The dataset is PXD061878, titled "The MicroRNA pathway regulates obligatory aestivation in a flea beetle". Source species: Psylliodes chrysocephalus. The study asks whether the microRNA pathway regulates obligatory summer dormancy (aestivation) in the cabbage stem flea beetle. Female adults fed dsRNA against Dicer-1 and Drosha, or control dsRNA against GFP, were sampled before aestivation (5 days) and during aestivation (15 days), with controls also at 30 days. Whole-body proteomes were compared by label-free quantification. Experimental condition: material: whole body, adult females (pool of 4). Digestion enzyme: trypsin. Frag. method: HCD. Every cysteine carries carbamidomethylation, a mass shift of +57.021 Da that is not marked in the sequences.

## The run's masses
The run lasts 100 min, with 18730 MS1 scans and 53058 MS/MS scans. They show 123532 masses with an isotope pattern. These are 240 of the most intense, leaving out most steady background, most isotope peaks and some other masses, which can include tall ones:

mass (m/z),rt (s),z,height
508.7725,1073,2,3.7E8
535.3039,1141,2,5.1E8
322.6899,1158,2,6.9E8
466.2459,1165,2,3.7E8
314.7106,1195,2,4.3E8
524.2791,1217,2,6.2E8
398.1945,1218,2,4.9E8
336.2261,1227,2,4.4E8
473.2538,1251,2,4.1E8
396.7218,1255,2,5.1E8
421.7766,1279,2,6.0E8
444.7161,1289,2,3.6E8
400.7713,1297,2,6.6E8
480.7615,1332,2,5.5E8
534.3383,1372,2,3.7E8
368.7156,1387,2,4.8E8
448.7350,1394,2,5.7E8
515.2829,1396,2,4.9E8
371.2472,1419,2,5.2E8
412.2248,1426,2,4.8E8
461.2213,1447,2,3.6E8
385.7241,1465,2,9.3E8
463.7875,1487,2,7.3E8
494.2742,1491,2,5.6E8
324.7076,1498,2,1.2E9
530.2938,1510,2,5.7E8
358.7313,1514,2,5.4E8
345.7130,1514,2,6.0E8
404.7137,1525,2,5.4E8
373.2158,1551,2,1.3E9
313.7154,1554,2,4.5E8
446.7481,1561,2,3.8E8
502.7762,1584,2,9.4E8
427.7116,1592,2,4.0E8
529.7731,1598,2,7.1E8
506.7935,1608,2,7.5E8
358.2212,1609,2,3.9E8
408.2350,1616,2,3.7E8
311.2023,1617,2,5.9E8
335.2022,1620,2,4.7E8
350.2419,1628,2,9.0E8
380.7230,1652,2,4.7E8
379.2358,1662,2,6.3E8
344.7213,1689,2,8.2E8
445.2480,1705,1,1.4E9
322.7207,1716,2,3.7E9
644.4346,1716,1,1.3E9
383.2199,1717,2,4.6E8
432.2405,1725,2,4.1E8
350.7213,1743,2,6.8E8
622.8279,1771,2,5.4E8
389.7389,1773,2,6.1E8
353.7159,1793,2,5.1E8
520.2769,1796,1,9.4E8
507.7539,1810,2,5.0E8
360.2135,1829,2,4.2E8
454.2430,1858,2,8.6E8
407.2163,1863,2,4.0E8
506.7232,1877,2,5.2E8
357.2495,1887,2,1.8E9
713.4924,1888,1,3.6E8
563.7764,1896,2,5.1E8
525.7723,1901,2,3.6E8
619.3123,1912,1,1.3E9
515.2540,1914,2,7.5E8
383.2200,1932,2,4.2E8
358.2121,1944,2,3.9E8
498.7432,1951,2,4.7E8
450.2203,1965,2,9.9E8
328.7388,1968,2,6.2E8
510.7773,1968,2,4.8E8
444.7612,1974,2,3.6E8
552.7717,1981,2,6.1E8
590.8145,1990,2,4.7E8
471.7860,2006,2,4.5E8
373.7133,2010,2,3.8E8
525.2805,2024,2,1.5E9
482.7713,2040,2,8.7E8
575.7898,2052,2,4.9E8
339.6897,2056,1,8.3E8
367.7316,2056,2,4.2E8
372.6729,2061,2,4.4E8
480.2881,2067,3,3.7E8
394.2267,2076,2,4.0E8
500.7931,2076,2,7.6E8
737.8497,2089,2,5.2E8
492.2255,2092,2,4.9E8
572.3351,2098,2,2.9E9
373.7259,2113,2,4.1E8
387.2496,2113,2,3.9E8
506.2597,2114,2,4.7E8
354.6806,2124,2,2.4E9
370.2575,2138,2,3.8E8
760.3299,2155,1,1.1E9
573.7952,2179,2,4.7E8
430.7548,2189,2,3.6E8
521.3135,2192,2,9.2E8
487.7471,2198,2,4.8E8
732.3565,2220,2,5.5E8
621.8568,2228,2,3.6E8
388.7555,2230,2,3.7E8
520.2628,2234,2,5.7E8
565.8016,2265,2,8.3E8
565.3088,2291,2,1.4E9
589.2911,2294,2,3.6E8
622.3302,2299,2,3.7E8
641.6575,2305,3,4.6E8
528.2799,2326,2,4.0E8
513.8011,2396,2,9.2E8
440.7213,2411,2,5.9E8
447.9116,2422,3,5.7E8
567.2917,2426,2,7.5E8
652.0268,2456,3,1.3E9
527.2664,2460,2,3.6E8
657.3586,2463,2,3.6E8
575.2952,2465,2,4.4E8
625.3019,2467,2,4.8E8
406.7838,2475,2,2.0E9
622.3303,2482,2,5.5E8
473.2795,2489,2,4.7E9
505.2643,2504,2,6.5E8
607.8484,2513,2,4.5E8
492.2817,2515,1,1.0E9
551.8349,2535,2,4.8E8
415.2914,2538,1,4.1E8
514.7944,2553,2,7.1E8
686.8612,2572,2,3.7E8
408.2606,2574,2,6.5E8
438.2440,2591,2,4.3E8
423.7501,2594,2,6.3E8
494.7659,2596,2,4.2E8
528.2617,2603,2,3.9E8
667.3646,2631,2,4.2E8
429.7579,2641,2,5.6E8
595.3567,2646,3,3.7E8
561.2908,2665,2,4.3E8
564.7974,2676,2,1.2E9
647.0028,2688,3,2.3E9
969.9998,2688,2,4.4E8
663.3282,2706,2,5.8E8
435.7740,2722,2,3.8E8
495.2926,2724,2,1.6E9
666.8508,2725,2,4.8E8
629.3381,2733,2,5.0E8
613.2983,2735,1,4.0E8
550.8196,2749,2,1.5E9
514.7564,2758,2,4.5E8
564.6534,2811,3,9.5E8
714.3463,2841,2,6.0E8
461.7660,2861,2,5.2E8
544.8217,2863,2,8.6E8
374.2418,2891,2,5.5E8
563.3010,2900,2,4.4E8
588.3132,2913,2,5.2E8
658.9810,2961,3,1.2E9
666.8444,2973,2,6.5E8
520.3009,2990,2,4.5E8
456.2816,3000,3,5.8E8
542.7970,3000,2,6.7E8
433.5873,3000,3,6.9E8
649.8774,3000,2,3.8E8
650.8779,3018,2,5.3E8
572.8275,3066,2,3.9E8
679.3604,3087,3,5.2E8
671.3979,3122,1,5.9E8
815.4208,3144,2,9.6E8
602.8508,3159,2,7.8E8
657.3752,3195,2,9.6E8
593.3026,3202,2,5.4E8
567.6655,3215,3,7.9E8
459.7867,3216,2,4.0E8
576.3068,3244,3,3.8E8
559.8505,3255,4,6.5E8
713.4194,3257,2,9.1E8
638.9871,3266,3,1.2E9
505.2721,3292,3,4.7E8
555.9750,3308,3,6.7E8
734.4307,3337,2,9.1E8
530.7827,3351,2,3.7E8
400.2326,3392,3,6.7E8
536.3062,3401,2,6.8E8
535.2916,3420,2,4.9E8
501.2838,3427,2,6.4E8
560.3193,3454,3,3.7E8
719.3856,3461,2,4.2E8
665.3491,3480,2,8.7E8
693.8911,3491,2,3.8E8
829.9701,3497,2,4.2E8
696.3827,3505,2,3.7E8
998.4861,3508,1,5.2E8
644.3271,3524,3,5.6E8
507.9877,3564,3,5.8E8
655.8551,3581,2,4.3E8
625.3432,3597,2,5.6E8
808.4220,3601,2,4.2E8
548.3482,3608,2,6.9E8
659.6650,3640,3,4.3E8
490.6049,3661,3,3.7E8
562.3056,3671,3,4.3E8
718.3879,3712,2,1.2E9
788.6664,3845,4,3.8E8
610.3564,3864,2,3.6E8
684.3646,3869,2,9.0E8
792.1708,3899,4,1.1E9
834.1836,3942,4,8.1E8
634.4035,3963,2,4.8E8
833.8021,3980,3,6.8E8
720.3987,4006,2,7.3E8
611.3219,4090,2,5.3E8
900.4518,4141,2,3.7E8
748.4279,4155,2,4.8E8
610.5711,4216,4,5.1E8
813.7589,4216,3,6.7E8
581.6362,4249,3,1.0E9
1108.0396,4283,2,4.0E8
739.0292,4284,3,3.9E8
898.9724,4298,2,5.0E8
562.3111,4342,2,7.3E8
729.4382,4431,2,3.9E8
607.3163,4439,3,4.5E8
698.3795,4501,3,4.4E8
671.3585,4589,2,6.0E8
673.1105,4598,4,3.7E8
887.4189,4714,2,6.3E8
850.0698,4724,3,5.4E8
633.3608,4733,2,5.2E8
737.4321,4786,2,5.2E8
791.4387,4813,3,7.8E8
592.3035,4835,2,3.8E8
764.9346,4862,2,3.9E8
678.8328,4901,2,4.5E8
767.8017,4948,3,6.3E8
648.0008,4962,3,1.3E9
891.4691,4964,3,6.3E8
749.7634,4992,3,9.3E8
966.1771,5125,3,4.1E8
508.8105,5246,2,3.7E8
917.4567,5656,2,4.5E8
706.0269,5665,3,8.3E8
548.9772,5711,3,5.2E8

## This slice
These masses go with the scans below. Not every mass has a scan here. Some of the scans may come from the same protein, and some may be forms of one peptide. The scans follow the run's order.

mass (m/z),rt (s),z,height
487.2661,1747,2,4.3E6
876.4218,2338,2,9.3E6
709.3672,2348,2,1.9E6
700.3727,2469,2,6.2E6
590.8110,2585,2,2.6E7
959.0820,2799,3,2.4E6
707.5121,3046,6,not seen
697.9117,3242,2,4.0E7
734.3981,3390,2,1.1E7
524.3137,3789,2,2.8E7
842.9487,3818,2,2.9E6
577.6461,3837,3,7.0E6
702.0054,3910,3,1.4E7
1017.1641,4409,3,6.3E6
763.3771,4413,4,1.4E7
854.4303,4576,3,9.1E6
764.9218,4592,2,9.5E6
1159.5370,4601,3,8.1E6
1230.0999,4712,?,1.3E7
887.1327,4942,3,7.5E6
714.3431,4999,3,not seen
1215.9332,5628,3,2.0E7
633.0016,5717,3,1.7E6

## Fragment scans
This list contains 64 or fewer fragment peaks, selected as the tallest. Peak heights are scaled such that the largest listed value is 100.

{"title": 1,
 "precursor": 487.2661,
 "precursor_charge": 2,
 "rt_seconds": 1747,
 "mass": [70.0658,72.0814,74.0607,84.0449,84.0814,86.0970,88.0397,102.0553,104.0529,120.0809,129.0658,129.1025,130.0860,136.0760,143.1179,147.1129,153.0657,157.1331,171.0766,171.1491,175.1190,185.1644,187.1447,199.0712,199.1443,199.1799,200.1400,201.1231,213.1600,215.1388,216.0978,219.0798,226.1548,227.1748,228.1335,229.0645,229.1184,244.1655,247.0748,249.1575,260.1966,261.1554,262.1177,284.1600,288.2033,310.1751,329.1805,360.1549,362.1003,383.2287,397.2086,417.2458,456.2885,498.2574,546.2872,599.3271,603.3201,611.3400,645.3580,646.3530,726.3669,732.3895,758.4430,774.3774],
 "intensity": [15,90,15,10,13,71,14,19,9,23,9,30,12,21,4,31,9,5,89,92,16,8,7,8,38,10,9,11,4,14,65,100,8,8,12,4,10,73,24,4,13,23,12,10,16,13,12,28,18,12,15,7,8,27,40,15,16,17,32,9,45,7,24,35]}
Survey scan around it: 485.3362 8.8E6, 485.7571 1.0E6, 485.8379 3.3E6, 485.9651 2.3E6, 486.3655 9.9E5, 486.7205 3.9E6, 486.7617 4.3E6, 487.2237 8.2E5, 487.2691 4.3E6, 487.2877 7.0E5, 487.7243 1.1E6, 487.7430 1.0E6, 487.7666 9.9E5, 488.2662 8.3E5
Best match: TNLVEEIR
Estimated probability: 0.90
Next best: none close
Peaks accounted for: y1 175.1190, y2 288.2033, y3 417.2458, y4 546.2872, y5 645.3580, y6 758.4430, b2 216.0978, b3 329.1805, b2-NH3 199.0712, a1 74.0607, immonium V 72.0814, immonium E-H2O 84.0449, immonium L/I 86.0970, immonium E 102.0553

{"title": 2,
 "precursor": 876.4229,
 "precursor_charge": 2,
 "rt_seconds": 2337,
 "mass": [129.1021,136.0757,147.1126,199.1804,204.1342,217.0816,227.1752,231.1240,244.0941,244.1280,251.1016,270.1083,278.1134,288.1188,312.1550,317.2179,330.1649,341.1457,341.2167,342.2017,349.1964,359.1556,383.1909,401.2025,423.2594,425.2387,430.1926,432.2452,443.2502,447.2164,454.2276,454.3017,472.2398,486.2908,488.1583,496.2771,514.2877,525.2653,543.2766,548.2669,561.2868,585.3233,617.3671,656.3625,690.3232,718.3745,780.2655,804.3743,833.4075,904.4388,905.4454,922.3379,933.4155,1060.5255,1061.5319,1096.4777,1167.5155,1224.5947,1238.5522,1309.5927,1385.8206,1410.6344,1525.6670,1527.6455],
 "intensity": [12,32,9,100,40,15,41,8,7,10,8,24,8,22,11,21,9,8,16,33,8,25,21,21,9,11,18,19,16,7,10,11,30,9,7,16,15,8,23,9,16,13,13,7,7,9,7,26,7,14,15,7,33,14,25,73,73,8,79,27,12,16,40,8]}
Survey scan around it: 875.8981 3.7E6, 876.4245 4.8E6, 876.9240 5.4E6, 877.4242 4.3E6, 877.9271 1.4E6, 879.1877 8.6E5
Best match: LIDTAAAYENEEDIGK
Estimated probability: 0.99
Next best: none close
Peaks accounted for: y1 147.1126, y2 204.1342, y3 317.2179, y4 432.2452, y5 561.2868, y6 690.3232, y7 804.3743, y8 933.4155, y9 1096.4777, y10 1167.5155, y11 1238.5522, y12 1309.5927, y13 1410.6344, y14 1525.6670, b2 227.1752, b3 342.2017, b4 443.2502, b5 514.2877, b6 585.3233, b7 656.3625, y1-H2O 129.1021, y5-H2O 543.2766, b4-H2O 425.2387, b5-H2O 496.2771, a2 199.1804, a5 486.2908, DT internal 217.0816, EN internal 244.0941, TAA internal 244.1280, DTA-H2O internal 270.1083, DTA internal 288.1188, IDT-H2O internal 312.1550, IDT internal 330.1649, DTAA internal 359.1556, IDTA internal 401.2025, NEED internal 488.1583, immonium Y 136.0757

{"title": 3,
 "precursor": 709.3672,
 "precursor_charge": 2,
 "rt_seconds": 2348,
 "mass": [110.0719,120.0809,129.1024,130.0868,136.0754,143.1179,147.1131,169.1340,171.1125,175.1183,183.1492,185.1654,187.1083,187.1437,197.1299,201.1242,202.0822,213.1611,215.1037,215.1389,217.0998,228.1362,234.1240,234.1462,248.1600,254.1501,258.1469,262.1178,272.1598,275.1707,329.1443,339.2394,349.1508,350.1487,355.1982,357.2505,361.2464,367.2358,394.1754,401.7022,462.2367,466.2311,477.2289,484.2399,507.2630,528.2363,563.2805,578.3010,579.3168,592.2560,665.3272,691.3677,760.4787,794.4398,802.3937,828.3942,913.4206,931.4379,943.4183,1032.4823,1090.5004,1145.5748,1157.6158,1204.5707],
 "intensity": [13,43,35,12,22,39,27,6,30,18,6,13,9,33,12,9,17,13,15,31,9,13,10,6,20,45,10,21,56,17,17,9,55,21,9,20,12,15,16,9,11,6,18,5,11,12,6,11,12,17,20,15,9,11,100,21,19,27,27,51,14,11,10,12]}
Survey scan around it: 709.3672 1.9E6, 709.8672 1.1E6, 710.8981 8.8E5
Best match: GITLTEPLDSDQK at M+1
Estimated probability: 0.99
Next best: none close
Peaks accounted for: y1 147.1131, y2 275.1707, y4 477.2289, y5 592.2560, y7 802.3937, y7++ 401.7022, y8 931.4379, y9 1032.4823, y10 1145.5748, b2 171.1125, b3 272.1598, y1-H2O 129.1024, y1-NH3 130.0868, y2-NH3 258.1469, y8-H2O 913.4206, b3-H2O 254.1501, b4-H2O 367.2358, a2 143.1179, IT-CO internal 187.1437, IT-H2O internal 197.1299, IT internal 215.1389

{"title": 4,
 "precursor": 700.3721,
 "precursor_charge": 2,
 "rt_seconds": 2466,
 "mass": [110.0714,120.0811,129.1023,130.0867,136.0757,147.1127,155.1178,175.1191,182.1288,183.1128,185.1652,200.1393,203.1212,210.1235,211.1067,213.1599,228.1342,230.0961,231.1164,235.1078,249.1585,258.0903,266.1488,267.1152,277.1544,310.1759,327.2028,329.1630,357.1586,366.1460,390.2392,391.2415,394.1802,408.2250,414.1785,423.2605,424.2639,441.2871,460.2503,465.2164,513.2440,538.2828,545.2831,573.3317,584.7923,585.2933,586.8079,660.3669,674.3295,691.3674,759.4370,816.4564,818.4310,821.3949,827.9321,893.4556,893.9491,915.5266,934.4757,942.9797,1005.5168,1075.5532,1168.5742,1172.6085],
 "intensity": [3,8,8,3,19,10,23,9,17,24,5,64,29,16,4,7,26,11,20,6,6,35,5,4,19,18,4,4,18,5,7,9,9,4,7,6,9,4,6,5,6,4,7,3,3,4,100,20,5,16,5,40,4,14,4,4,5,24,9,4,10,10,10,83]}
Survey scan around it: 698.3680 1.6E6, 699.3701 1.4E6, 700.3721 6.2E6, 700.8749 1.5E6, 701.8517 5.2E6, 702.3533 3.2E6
Best match: QVPCVGVSIGVER
Estimated probability: 0.99
Next best: none close
Peaks accounted for: y1 175.1191, y4 460.2503, y5 573.3317, y6 660.3669, y7 759.4370, y8 816.4564, y9 915.5266, y10 1075.5532, y10++ 538.2828, y11 1172.6085, y11++ 586.8079, b2 228.1342, b2-H2O 210.1235, b2-NH3 211.1067, a2 200.1393, precursor-H2O++ 691.3674, PC-CO internal 230.0961, PC internal 258.0903, VPC internal 357.1586, PCVG internal 414.1785

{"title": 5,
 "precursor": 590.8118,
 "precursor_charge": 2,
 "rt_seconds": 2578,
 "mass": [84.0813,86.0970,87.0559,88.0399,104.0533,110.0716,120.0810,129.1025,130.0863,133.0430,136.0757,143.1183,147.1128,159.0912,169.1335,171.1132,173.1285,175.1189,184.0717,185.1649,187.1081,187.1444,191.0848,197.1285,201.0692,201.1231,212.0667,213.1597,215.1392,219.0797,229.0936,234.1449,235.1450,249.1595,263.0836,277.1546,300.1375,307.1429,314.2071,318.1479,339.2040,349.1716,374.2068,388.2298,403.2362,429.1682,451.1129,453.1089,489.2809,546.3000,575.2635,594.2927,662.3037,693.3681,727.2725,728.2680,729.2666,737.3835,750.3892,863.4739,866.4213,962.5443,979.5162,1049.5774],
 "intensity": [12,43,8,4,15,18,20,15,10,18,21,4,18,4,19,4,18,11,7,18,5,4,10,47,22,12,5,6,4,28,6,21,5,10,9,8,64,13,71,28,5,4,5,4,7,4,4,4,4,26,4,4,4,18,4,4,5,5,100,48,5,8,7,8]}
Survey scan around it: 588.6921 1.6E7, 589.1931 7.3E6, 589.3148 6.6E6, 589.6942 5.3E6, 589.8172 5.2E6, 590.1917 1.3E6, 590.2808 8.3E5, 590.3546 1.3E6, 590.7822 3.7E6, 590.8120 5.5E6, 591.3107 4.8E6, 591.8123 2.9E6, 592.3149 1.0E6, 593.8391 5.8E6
Best match: MSVIGFGTGGVR
Estimated probability: 0.99
Next best: none close
Peaks accounted for: y1 175.1189, y4 388.2298, y5 489.2809, y6 546.3000, y7 693.3681, y8 750.3892, y9 863.4739, y10 962.5443, y11 1049.5774, b2 219.0797, b3 318.1479, b2-H2O 201.0692, b3-H2O 300.1375, a2 191.0848, IG-CO internal 143.1183, IG internal 171.1132, VI-CO internal 185.1649, SV internal 187.1081, VI internal 213.1597, immonium L/I 86.0970, immonium M 104.0533, immonium F 120.0810

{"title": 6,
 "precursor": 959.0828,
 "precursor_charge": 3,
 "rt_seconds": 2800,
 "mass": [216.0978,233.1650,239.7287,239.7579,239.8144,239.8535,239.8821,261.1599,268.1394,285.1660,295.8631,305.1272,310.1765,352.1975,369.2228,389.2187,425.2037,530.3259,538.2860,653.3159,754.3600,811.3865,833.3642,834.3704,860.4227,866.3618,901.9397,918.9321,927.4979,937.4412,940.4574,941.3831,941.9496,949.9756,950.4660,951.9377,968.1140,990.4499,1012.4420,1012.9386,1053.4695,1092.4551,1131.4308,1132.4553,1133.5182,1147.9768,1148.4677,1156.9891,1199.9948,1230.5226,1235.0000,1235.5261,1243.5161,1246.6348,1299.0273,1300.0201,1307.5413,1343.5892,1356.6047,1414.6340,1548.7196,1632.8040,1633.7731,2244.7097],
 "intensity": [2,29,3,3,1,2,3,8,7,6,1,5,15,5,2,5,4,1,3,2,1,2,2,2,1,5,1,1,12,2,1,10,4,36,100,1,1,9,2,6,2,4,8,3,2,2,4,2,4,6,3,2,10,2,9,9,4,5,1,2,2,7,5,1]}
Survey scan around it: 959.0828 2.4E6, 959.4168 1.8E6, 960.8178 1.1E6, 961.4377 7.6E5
Best match: FIQSSQCGWDNHALVCCGTDIDYK at M+1
Estimated probability: 0.99
Next best: none close
Peaks accounted for: y2 310.1765, y3 425.2037, y4 538.2860, y5 653.3159, y6 754.3600, y7 811.3865, y9 1131.4308, y10 1230.5226, y11 1343.5892, y12 1414.6340, y14++ 833.3642, y17++ 1012.4420, y18++ 1092.4551, y20++ 1199.9948, y21++ 1243.5161, y22++ 1307.5413, b2 261.1599, b3 389.2187, y19-NH3++ 1147.9768, y21-NH3++ 1235.0000, y22-NH3++ 1299.0273, a2 233.1650, y17++ isotope 1012.9386

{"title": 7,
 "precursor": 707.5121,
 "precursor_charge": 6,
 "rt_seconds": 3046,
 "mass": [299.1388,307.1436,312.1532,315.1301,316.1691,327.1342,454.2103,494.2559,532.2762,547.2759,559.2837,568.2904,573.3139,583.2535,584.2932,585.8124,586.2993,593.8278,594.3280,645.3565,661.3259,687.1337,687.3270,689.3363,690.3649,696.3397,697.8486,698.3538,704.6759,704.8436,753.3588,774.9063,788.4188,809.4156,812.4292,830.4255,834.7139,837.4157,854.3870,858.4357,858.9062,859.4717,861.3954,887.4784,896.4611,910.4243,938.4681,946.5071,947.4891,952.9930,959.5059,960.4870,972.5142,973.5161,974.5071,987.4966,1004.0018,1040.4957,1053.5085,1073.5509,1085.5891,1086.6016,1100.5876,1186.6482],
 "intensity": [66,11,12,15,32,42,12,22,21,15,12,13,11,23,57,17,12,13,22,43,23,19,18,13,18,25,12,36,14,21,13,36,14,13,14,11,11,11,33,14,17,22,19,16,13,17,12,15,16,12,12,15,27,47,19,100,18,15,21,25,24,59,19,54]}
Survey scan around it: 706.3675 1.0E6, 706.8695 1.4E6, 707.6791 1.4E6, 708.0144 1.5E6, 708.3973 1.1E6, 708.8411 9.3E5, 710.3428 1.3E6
Best match: HLTELLNNDHGVKPAVNQVEWHPEYHQDELLEFCK at M+1
Estimated probability: 0.70
Next best: HLTELLNNDHGVKPAVN[Deamidated]QVEWHPEYHQDELLEFCK, 0.05; HLTELLNN[Deamidated]DHGVKPAVNQVEWHPEYHQDELLEFCK, 0.05; another sequence or form, 0.20
Peaks accounted for, assuming the first: y2 307.1436, y3 454.2103, y4 583.2535, y5 696.3397, y6 809.4156, y7 938.4681, y8 1053.5085, y13++ 854.3870, b5 594.3280

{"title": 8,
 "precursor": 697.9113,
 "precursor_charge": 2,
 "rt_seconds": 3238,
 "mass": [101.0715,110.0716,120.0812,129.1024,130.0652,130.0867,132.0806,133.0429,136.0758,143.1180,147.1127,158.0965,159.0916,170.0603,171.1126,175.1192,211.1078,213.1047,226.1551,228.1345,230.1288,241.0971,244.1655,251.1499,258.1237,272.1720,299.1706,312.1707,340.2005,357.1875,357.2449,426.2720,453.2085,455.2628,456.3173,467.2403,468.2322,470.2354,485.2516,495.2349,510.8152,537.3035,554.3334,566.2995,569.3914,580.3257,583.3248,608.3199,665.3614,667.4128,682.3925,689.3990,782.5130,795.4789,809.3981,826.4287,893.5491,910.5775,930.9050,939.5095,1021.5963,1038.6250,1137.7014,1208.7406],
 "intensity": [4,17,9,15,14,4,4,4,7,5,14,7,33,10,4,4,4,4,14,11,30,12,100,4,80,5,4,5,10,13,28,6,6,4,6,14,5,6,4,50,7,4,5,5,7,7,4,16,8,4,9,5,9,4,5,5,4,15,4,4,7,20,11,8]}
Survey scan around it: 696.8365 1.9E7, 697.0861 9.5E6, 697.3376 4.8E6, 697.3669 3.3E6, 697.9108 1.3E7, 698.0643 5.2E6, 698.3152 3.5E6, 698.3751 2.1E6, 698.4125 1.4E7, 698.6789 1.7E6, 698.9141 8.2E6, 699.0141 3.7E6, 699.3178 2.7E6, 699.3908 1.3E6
Best match: WAVQQNVLVIPK
Estimated probability: 0.99
Next best: none close
Peaks accounted for: y1 147.1127, y2 244.1655, y3 357.2449, y4 456.3173, y5 569.3914, y7 782.5130, y8 910.5775, y9 1038.6250, y10 1137.7014, y11 1208.7406, b2 258.1237, b3 357.1875, b4 485.2516, b7 826.4287, b8 939.5095, y1-H2O 129.1024, y1-NH3 130.0867, y2-H2O 226.1551, y8-NH3 893.5491, y9-NH3 1021.5963, b4-H2O 467.2403, b4-NH3 468.2322, b7-NH3 809.3981, a2 230.1288, precursor-NH3++ 689.3990, AV-CO internal 143.1180, AV internal 171.1126, VQ internal 228.1345, AVQ internal 299.1706, NVLV internal 426.2720, QNVL internal 455.2628, VQQN internal 470.2354, immonium Q 101.0715, immonium W 159.0916

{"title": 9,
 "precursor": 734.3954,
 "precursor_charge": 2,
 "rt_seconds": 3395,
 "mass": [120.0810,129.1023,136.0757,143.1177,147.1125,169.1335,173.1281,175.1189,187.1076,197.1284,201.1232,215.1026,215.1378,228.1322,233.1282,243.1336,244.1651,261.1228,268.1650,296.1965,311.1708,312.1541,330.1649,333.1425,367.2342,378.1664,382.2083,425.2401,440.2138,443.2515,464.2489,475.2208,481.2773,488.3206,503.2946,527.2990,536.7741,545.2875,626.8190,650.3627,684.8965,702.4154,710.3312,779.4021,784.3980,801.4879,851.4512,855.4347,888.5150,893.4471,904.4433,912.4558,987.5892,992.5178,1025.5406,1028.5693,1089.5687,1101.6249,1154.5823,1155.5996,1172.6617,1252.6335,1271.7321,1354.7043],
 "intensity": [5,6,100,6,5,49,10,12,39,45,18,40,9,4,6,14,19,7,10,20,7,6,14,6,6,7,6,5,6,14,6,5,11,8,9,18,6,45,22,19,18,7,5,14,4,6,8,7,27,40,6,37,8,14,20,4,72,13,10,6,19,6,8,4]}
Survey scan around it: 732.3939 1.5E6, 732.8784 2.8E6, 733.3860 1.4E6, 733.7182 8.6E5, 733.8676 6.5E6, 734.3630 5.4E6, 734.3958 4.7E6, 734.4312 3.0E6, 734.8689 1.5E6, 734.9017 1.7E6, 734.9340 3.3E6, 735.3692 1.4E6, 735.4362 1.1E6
Best match: ISLELGAQEPWPK
Estimated probability: 0.99
Next best: none close
Peaks accounted for: y1 147.1125, y2 244.1651, y4 527.2990, y6 784.3980, y7 855.4347, y8 912.4558, y9 1025.5406, y10 1154.5823, y12 1354.7043, b2 201.1232, b4 443.2515, y1-H2O 129.1023, b3-H2O 296.1965, b4-H2O 425.2401, a2 173.1281
Likely also present: VPVANVSVVDLTVR, charge 2, m/z 734.43; its peaks: y1 175.1189, b2 197.1284, b4 367.2342, b5 481.2773, y4 488.3206, y6 702.4154, y7 801.4879, y8 888.5150, y9 987.5892, y10 1101.6249, y11 1172.6617, y12 1271.7321

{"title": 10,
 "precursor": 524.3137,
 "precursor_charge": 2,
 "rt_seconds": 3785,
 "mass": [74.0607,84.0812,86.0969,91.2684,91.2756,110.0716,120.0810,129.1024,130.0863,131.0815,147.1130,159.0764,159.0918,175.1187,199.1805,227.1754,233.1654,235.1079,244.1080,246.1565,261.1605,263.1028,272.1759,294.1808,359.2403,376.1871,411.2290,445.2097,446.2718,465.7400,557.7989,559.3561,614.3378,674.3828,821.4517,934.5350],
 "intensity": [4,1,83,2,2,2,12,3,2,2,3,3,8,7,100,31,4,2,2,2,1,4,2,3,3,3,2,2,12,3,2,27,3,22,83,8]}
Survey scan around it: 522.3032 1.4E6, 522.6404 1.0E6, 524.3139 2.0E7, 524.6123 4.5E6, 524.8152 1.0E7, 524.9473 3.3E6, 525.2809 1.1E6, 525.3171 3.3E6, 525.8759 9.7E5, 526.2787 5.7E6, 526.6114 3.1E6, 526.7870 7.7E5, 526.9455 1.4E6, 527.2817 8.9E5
Best match: IIFDLSLAR
Estimated probability: 0.99
Next best: none close
Peaks accounted for: y1 175.1187, y2 246.1565, y3 359.2403, y4 446.2718, y5 559.3561, y6 674.3828, y7 821.4517, y7++ 411.2290, y8 934.5350, b2 227.1754, a2 199.1805, IF-CO internal 233.1654, FD-CO internal 235.1079, IF internal 261.1605, FD internal 263.1028, IFD internal 376.1871, immonium L/I 86.0969, immonium F 120.0810

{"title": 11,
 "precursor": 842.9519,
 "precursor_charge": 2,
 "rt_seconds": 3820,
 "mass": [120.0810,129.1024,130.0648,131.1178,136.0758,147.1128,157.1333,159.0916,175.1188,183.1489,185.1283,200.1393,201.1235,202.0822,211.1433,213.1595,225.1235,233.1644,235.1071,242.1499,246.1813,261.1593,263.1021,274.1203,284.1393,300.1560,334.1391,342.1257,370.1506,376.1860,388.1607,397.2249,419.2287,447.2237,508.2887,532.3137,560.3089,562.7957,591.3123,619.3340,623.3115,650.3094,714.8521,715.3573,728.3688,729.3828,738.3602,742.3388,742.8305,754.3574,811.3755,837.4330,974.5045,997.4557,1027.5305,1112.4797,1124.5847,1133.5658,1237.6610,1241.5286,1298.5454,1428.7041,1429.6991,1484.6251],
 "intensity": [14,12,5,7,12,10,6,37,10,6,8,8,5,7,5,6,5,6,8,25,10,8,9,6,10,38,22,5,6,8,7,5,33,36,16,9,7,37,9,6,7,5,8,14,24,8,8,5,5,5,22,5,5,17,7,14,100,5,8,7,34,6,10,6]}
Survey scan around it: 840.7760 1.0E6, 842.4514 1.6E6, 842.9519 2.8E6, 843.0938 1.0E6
Best match: IADFLPWIHTTVRD at M+1
Estimated probability: 0.99
Next best: none close
Peaks accounted for: y5 591.3123, y6 728.3688, y8 1027.5305, y9 1124.5847, y9++ 562.7957, y10 1237.6610, y10++ 619.3340, b2 185.1283, b3 300.1560, b4 447.2237, b5 560.3089, a2 157.1333, a4 419.2287, a5 532.3137, LP-CO internal 183.1489, TV internal 201.1235, LP internal 211.1433, FL-CO internal 233.1644, DF-CO internal 235.1071, FL internal 261.1593, DF internal 263.1021, PW internal 284.1393, ADF internal 334.1391, DFL internal 376.1860, LPW internal 397.2249, immonium F 120.0810, immonium W 159.0916

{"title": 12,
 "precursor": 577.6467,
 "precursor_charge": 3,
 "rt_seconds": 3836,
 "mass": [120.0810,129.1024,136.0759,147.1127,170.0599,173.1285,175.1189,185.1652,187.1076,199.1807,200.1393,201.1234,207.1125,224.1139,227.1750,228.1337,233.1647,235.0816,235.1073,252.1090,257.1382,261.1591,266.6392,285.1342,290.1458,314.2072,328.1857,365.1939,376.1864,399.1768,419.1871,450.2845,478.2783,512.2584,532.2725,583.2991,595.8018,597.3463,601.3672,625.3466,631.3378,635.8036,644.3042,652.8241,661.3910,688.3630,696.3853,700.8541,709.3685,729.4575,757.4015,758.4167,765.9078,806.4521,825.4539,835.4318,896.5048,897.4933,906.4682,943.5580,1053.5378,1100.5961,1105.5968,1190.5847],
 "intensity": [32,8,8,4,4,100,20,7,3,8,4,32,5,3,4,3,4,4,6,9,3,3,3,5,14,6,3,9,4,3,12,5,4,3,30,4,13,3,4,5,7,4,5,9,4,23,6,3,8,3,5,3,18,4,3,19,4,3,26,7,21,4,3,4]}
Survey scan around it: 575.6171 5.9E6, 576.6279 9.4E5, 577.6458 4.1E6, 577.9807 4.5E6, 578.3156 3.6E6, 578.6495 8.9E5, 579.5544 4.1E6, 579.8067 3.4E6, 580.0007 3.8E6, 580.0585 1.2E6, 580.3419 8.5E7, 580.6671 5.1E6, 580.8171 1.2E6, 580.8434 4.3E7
Best match: SLILNHFAFGVLEDR
Estimated probability: 0.99
Next best: none close
Peaks accounted for: y1 175.1189, y2 290.1458, y3 419.1871, y4 532.2725, y4++ 266.6392, y5 631.3378, y6 688.3630, y7 835.4318, y8 906.4682, y9 1053.5378, y10 1190.5847, y10++ 595.8018, y11++ 652.8241, y12++ 709.3685, y13++ 765.9078, b2 201.1234, b3 314.2072, b8 896.5048, b10 1100.5961, y11-NH3++ 644.3042, y12-NH3++ 700.8541, a2 173.1285, LI-CO internal 199.1807, LN-CO internal 200.1393, NH-CO internal 224.1139, LI internal 227.1750, LN internal 228.1337, NH internal 252.1090, HF-CO internal 257.1382, HF internal 285.1342, LNH internal 365.1939, NHF internal 399.1768, ILNH internal 478.2783, LNHF internal 512.2584, immonium F 120.0810

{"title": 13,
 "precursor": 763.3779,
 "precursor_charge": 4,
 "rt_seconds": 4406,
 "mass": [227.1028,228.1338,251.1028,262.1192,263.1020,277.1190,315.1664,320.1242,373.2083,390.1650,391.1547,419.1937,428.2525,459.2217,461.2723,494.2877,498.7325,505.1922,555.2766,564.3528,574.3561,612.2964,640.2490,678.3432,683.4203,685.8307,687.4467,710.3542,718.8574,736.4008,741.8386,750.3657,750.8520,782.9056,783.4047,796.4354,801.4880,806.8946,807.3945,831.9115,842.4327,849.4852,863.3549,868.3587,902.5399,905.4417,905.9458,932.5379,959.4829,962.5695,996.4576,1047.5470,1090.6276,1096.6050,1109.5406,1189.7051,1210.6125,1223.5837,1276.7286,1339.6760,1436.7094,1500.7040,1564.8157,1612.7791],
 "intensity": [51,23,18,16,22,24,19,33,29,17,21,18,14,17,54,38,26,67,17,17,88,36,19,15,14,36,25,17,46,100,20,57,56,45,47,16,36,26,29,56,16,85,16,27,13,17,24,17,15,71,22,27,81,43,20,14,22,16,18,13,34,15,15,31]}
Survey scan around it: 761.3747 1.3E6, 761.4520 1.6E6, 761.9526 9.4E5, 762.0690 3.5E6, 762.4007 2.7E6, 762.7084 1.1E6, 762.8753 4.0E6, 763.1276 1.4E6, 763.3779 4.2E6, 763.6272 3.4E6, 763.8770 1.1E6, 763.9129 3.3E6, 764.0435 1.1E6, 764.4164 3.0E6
Best match: KHMEQNLDLNFEIPEYDMNILSNLK at M+2
Estimated probability: 0.99
Next best: none close
Peaks accounted for: y4 461.2723, y5 574.3561, y6 687.4467, y7 801.4880, y9 1047.5470, y10 1210.6125, y12 1436.7094, y12++ 718.8574, b8 996.4576, b8++ 498.7325, b9 1109.5406, b9++ 555.2766, b10 1223.5837, b10++ 612.2964, b11++ 685.8307, b13 1612.7791, b13++ 806.8946, b12-NH3++ 741.8386, LSN internal 315.1664, PEY internal 390.1650, NILS internal 428.2525, PEYD internal 505.1922, b13++ isotope 807.3945

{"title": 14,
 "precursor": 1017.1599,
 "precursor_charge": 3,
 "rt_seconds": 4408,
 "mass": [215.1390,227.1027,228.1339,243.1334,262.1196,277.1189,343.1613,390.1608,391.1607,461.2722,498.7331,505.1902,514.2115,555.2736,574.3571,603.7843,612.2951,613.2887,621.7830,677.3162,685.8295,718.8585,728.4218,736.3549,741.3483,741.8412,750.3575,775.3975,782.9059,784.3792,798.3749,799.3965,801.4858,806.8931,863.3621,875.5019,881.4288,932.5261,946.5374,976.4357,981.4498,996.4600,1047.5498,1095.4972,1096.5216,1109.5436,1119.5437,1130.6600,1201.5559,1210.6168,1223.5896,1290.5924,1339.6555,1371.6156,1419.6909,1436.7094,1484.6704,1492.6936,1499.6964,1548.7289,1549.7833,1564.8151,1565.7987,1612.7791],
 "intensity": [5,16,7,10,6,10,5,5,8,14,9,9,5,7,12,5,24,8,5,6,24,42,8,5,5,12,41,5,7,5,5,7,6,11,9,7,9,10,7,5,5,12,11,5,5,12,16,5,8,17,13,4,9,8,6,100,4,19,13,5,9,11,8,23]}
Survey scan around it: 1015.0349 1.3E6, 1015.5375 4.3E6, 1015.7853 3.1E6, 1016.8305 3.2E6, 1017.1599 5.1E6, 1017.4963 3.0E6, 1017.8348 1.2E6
Best match: KHMEQNLDLNFEIPEYDMNILSNLK at M+1
Estimated probability: 0.90
Next best: none close
Peaks accounted for: y4 461.2722, y5 574.3571, y7 801.4858, y8 932.5261, y9 1047.5498, y10 1210.6168, y11 1339.6555, y12 1436.7094, y12++ 718.8585, y13 1549.7833, y13++ 775.3975, b7 881.4288, b8 996.4600, b8++ 498.7331, b9 1109.5436, b9++ 555.2736, b10 1223.5896, b10++ 612.2951, b11++ 685.8295, b12 1499.6964, b12++ 750.3575, b13 1612.7791, b13++ 806.8931, y12-NH3 1419.6909, b10-NH3++ 603.7843, b11-NH3++ 677.3162, b12-H2O++ 741.3483, b12-NH3++ 741.8412, b13-NH3++ 798.3749, EI-CO internal 215.1390, PE internal 227.1027, NL internal 228.1339, EI internal 243.1334, NF internal 262.1196, FE internal 277.1189, NLD internal 343.1613, NFE internal 391.1607, PEYD internal 505.1902

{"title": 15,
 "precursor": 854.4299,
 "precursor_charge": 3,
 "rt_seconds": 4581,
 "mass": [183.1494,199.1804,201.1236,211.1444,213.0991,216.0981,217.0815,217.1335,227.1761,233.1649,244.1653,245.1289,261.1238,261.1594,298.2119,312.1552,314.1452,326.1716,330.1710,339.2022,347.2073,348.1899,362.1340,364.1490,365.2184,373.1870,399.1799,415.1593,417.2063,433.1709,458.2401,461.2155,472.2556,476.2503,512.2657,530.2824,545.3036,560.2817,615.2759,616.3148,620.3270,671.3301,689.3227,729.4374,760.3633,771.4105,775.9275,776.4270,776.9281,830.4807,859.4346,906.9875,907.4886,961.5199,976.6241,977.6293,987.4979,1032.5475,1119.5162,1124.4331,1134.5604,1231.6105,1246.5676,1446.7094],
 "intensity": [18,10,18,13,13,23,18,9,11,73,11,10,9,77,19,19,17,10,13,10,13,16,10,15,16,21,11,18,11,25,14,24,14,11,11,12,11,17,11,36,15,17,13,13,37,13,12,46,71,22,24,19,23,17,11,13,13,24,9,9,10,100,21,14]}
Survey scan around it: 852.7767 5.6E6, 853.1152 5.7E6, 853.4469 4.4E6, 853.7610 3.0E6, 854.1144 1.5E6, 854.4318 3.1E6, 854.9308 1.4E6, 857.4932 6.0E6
Best match: SISEIIIDDPNSENAMTLAEQLR at M+2
Estimated probability: 0.85
Next best: another sequence or form, 0.15
Peaks accounted for: y4 545.3036, y6 729.4374, y6++ 365.2184, y7 830.4807, y8 961.5199, y9 1032.5475, b2 201.1236, b4 417.2063, b5 530.2824, y8-H2O++ 472.2556, b4-H2O 399.1799, b5-H2O 512.2657

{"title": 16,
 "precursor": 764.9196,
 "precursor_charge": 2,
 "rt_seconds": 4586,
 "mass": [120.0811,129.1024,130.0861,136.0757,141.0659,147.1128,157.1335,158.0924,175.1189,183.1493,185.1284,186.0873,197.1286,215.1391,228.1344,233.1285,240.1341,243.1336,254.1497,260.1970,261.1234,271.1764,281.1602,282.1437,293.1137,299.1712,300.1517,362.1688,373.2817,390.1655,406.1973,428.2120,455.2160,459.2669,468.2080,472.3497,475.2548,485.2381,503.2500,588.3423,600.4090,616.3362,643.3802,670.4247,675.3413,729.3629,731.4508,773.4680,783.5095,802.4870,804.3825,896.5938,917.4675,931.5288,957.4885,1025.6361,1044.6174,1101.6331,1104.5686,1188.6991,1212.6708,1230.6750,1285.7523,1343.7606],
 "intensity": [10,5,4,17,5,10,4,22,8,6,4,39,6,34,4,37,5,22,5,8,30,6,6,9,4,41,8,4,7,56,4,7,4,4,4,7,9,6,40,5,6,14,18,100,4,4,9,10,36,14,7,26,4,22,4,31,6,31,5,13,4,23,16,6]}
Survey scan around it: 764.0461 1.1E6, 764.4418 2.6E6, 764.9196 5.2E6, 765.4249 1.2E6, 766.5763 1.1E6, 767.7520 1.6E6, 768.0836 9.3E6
Best match: NALEGLEAMQVLLK
Estimated probability: 0.90
Next best: none close
Peaks accounted for: y1 147.1128, y2 260.1970, y3 373.2817, y4 472.3497, y5 600.4090, y6 731.4508, y7 802.4870, y8 931.5288, y9 1044.6174, y10 1101.6331, y11 1230.6750, y12 1343.7606, b2 186.0873, b3 299.1712, b4 428.2120, b5 485.2381, y1-H2O 129.1024, y1-NH3 130.0861, y11-H2O 1212.6708, b3-H2O 281.1602, b3-NH3 282.1437, b5-NH3 468.2080, a2 158.0924, a3 271.1764

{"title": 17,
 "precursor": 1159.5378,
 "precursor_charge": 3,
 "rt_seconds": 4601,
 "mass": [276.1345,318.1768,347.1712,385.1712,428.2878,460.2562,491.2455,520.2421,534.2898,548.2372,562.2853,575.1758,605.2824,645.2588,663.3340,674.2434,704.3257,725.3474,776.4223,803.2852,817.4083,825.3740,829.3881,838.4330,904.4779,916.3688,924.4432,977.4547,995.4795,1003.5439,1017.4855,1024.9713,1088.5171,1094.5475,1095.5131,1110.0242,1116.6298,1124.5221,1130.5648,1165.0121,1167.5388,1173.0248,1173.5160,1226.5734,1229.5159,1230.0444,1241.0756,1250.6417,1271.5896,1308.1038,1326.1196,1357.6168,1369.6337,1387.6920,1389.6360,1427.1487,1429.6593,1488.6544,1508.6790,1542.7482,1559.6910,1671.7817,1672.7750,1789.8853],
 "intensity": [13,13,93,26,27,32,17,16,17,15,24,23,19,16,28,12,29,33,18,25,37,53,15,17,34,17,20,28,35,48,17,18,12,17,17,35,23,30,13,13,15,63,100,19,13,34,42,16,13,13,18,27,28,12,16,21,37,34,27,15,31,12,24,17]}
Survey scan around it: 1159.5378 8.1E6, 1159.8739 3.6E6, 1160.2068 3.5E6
Best match: ALEPSAEYGVIPCSDDVEIGTFFGGEAHTFMK at M+2
Estimated probability: 0.90
Next best: none close
Peaks accounted for: y5 663.3340, y9 977.4547, y10 1124.5221, y11 1271.5896, y13 1429.6593, y14 1542.7482, y15 1671.7817, y21++ 1173.0248, b10 1017.4855, b11 1130.5648, b13-H2O 1369.6337, y15 isotope 1672.7750

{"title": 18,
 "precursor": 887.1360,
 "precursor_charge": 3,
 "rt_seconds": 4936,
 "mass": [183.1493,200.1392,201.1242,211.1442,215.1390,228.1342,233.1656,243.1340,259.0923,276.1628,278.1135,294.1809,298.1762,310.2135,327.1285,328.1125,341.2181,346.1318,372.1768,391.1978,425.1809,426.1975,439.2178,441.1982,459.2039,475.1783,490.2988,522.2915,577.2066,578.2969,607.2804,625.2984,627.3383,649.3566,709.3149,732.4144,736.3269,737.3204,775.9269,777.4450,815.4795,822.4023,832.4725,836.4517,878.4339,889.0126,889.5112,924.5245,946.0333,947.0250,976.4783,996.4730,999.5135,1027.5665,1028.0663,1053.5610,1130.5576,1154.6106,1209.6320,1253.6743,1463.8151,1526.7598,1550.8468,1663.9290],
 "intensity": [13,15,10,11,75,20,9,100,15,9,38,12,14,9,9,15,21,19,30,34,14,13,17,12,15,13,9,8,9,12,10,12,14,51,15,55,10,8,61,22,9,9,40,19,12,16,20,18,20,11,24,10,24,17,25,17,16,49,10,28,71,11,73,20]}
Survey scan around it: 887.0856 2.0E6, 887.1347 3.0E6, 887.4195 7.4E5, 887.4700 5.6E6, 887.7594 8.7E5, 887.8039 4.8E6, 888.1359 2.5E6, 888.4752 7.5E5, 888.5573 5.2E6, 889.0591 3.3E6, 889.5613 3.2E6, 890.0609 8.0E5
Best match: IEESFYNLISPIVTEFKPIYEK
Estimated probability: 0.99
Next best: none close
Peaks accounted for: y3 439.2178, y5 649.3566, y6 777.4450, y7 924.5245, y8 1053.5610, y9 1154.6106, y10 1253.6743, y10++ 627.3383, y12 1463.8151, y12++ 732.4144, y13 1550.8468, y13++ 775.9269, y14 1663.9290, y14++ 832.4725, y15++ 889.0126, y16++ 946.0333, y17++ 1027.5665, b2 243.1340, b3 372.1768, b4 459.2039, b8 996.4730, b4-H2O 441.1982, a2 215.1390, PI-CO internal 183.1493, NL-CO internal 200.1392, IS internal 201.1242, PI internal 211.1442, NL internal 228.1342, EE internal 259.0923, YN internal 278.1135, ISP internal 298.1762, PIV internal 310.2135, NLI internal 341.2181, YNL internal 391.1978, FYN internal 425.1809, y15++ isotope 889.5112, y17++ isotope 1028.0663

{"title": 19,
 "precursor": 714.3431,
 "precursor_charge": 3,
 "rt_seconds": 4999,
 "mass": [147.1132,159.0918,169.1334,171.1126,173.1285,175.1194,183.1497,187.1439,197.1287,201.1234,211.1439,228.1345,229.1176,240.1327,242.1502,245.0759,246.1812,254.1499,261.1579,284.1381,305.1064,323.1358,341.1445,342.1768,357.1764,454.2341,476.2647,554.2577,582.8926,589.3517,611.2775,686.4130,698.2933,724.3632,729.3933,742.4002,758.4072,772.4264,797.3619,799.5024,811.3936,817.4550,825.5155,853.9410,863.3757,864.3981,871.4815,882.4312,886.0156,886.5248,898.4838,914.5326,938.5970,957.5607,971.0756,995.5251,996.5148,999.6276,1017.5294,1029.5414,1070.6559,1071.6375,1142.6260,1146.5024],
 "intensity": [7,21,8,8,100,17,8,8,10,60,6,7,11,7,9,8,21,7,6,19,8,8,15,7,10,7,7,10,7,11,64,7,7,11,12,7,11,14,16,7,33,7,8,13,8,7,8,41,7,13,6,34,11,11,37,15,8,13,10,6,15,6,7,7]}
Best match: ETQLDEFPWLASLGYTDR
Estimated probability: 0.90
Next best: none close
Peaks accounted for: y1 175.1194, y4 554.2577, y5 611.2775, y6 724.3632, y7 811.3936, y8 882.4312, y9 995.5251, b7 863.3757, b9 1146.5024, b3-H2O 341.1445, b4-H2O 454.2341, b6-H2O 698.2933, QLD internal 357.1764, immonium W 159.0918

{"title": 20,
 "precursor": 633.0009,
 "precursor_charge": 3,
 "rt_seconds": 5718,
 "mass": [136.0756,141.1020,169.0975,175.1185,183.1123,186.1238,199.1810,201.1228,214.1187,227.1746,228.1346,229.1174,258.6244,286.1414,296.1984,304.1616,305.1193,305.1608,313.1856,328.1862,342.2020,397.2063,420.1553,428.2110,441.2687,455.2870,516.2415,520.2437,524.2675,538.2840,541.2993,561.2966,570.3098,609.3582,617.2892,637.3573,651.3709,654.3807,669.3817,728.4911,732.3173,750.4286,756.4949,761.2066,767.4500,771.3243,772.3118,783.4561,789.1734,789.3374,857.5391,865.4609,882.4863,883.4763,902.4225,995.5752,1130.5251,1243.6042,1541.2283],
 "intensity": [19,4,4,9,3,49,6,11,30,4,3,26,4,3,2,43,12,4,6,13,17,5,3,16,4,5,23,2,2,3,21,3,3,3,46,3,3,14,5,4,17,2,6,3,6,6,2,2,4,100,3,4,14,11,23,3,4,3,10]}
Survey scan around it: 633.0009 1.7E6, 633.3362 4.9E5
Best match: NVVDILLDLLGDTPDER
Estimated probability: 0.99
Next best: none close
Peaks accounted for: y1 175.1185, y2 304.1616, y4 516.2415, y4++ 258.6244, y5 617.2892, y6 732.3173, y7 789.3374, y8 902.4225, y10 1130.5251, y11 1243.6042, b2 214.1187, b3 313.1856, b4 428.2110, b5 541.2993, b6 654.3807, b8 882.4863, b9 995.5752, y7-H2O 771.3243, y7-NH3 772.3118, y16-NH3++ 883.4763, b5-NH3 524.2675, b6-NH3 637.3573, b8-NH3 865.4609, a2 186.1238, IL-CO internal 199.1810, DI-CO internal 201.1228, IL internal 227.1746, DI internal 229.1174, LGD internal 286.1414, VDI internal 328.1862, DIL internal 342.2020, VDIL internal 441.2687, DILL internal 455.2870

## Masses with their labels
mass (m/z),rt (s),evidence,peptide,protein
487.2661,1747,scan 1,TNLVEEIR,histidine--tRNA ligase (A0A9P0CZA0)
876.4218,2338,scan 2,LIDTAAAYENEEDIGK,NADP-dependent oxidoreductase domain-containing protein (A0A9P0CYL7)
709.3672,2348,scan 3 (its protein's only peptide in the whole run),GITLTEPLDSDQK at M+1,Metaxin (A0A9P0CYE8) (rests on one peptide)
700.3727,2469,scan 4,QVPCVGVSIGVER,histidine--tRNA ligase (A0A9P0CZA0)
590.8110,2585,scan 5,MSVIGFGTGGVR,NADP-dependent oxidoreductase domain-containing protein (A0A9P0CYL7)
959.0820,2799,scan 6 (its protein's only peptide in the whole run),FIQSSQCGWDNHALVCCGTDIDYK at M+1,CLIP domain-containing serine protease (A0A9P0CWK1) (rests on one peptide)
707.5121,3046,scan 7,HLTELLNNDHGVKPAVNQVEWHPEYHQDELLEFCK at M+1 (uncertain),NADP-dependent oxidoreductase domain-containing protein (A0A9P0CYL7)
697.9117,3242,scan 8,WAVQQNVLVIPK,NADP-dependent oxidoreductase domain-containing protein (A0A9P0CYL7)
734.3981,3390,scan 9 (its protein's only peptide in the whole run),ISLELGAQEPWPK,Metaxin (A0A9P0CYE8) (rests on one peptide)
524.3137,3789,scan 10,IIFDLSLAR,histidine--tRNA ligase (A0A9P0CZA0)
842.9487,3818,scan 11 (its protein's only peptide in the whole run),IADFLPWIHTTVRD at M+1,CLIP domain-containing serine protease (A0A9P0CWK1) (rests on one peptide)
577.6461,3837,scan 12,SLILNHFAFGVLEDR,TGS domain-containing protein (A0A9P0GHM6)
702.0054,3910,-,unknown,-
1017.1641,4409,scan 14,KHMEQNLDLNFEIPEYDMNILSNLK at M+1,NADP-dependent oxidoreductase domain-containing protein (A0A9P0CYL7)
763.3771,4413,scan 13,KHMEQNLDLNFEIPEYDMNILSNLK at M+2,NADP-dependent oxidoreductase domain-containing protein (A0A9P0CYL7)
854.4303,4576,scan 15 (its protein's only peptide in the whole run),SISEIIIDDPNSENAMTLAEQLR at M+2,PDZ domain-containing protein (A0A9P0D251) (rests on one peptide)
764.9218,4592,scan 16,NALEGLEAMQVLLK,histidine--tRNA ligase (A0A9P0CZA0)
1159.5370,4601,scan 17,ALEPSAEYGVIPCSDDVEIGTFFGGEAHTFMK at M+2,Laminin G domain-containing protein (A0A9P0GJJ8)
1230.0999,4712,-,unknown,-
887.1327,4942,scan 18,IEESFYNLISPIVTEFKPIYEK,CHK kinase-like domain-containing protein (A0A9P0CXL7)
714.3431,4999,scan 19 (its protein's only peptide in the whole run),ETQLDEFPWLASLGYTDR,CLIP domain-containing serine protease (A0A9P0CWK1) (rests on one peptide)
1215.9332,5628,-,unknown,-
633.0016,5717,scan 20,NVVDILLDLLGDTPDER,CHK kinase-like domain-containing protein (A0A9P0CXL7)

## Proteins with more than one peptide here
- Scans 1, 4, 10 and 16: 4 peptides of histidine--tRNA ligase (PSYICH_LOCUS8868, A0A9P0CZA0). These scans cover residues 326-339, 350-358, 406-418 and 522-529 of its 541 residues.
- Scans 2, 5, 7, 8, 13 and 14: 5 peptides of NADP-dependent oxidoreductase domain-containing protein (PSYICH_LOCUS9637, A0A9P0CYL7). These scans cover residues 38-49, 71-86, 187-221, 266-277 and 282-306 of its 319 residues.
- Scans 3 and 9: 2 peptides of Metaxin (PSYICH_LOCUS8879, A0A9P0CYE8). These scans cover residues 7-19 and 95-107 of its 259 residues.
- Scans 6, 11 and 19: 3 peptides of CLIP domain-containing serine protease (PSYICH_LOCUS7476, A0A9P0CWK1). These scans cover residues 66-89, 140-157 and 377-390 of its 390 residues.
- Scans 18 and 20: 2 peptides of CHK kinase-like domain-containing protein (PSYICH_LOCUS10949, A0A9P0CXL7). These scans cover residues 175-196 and 224-240 of its 402 residues.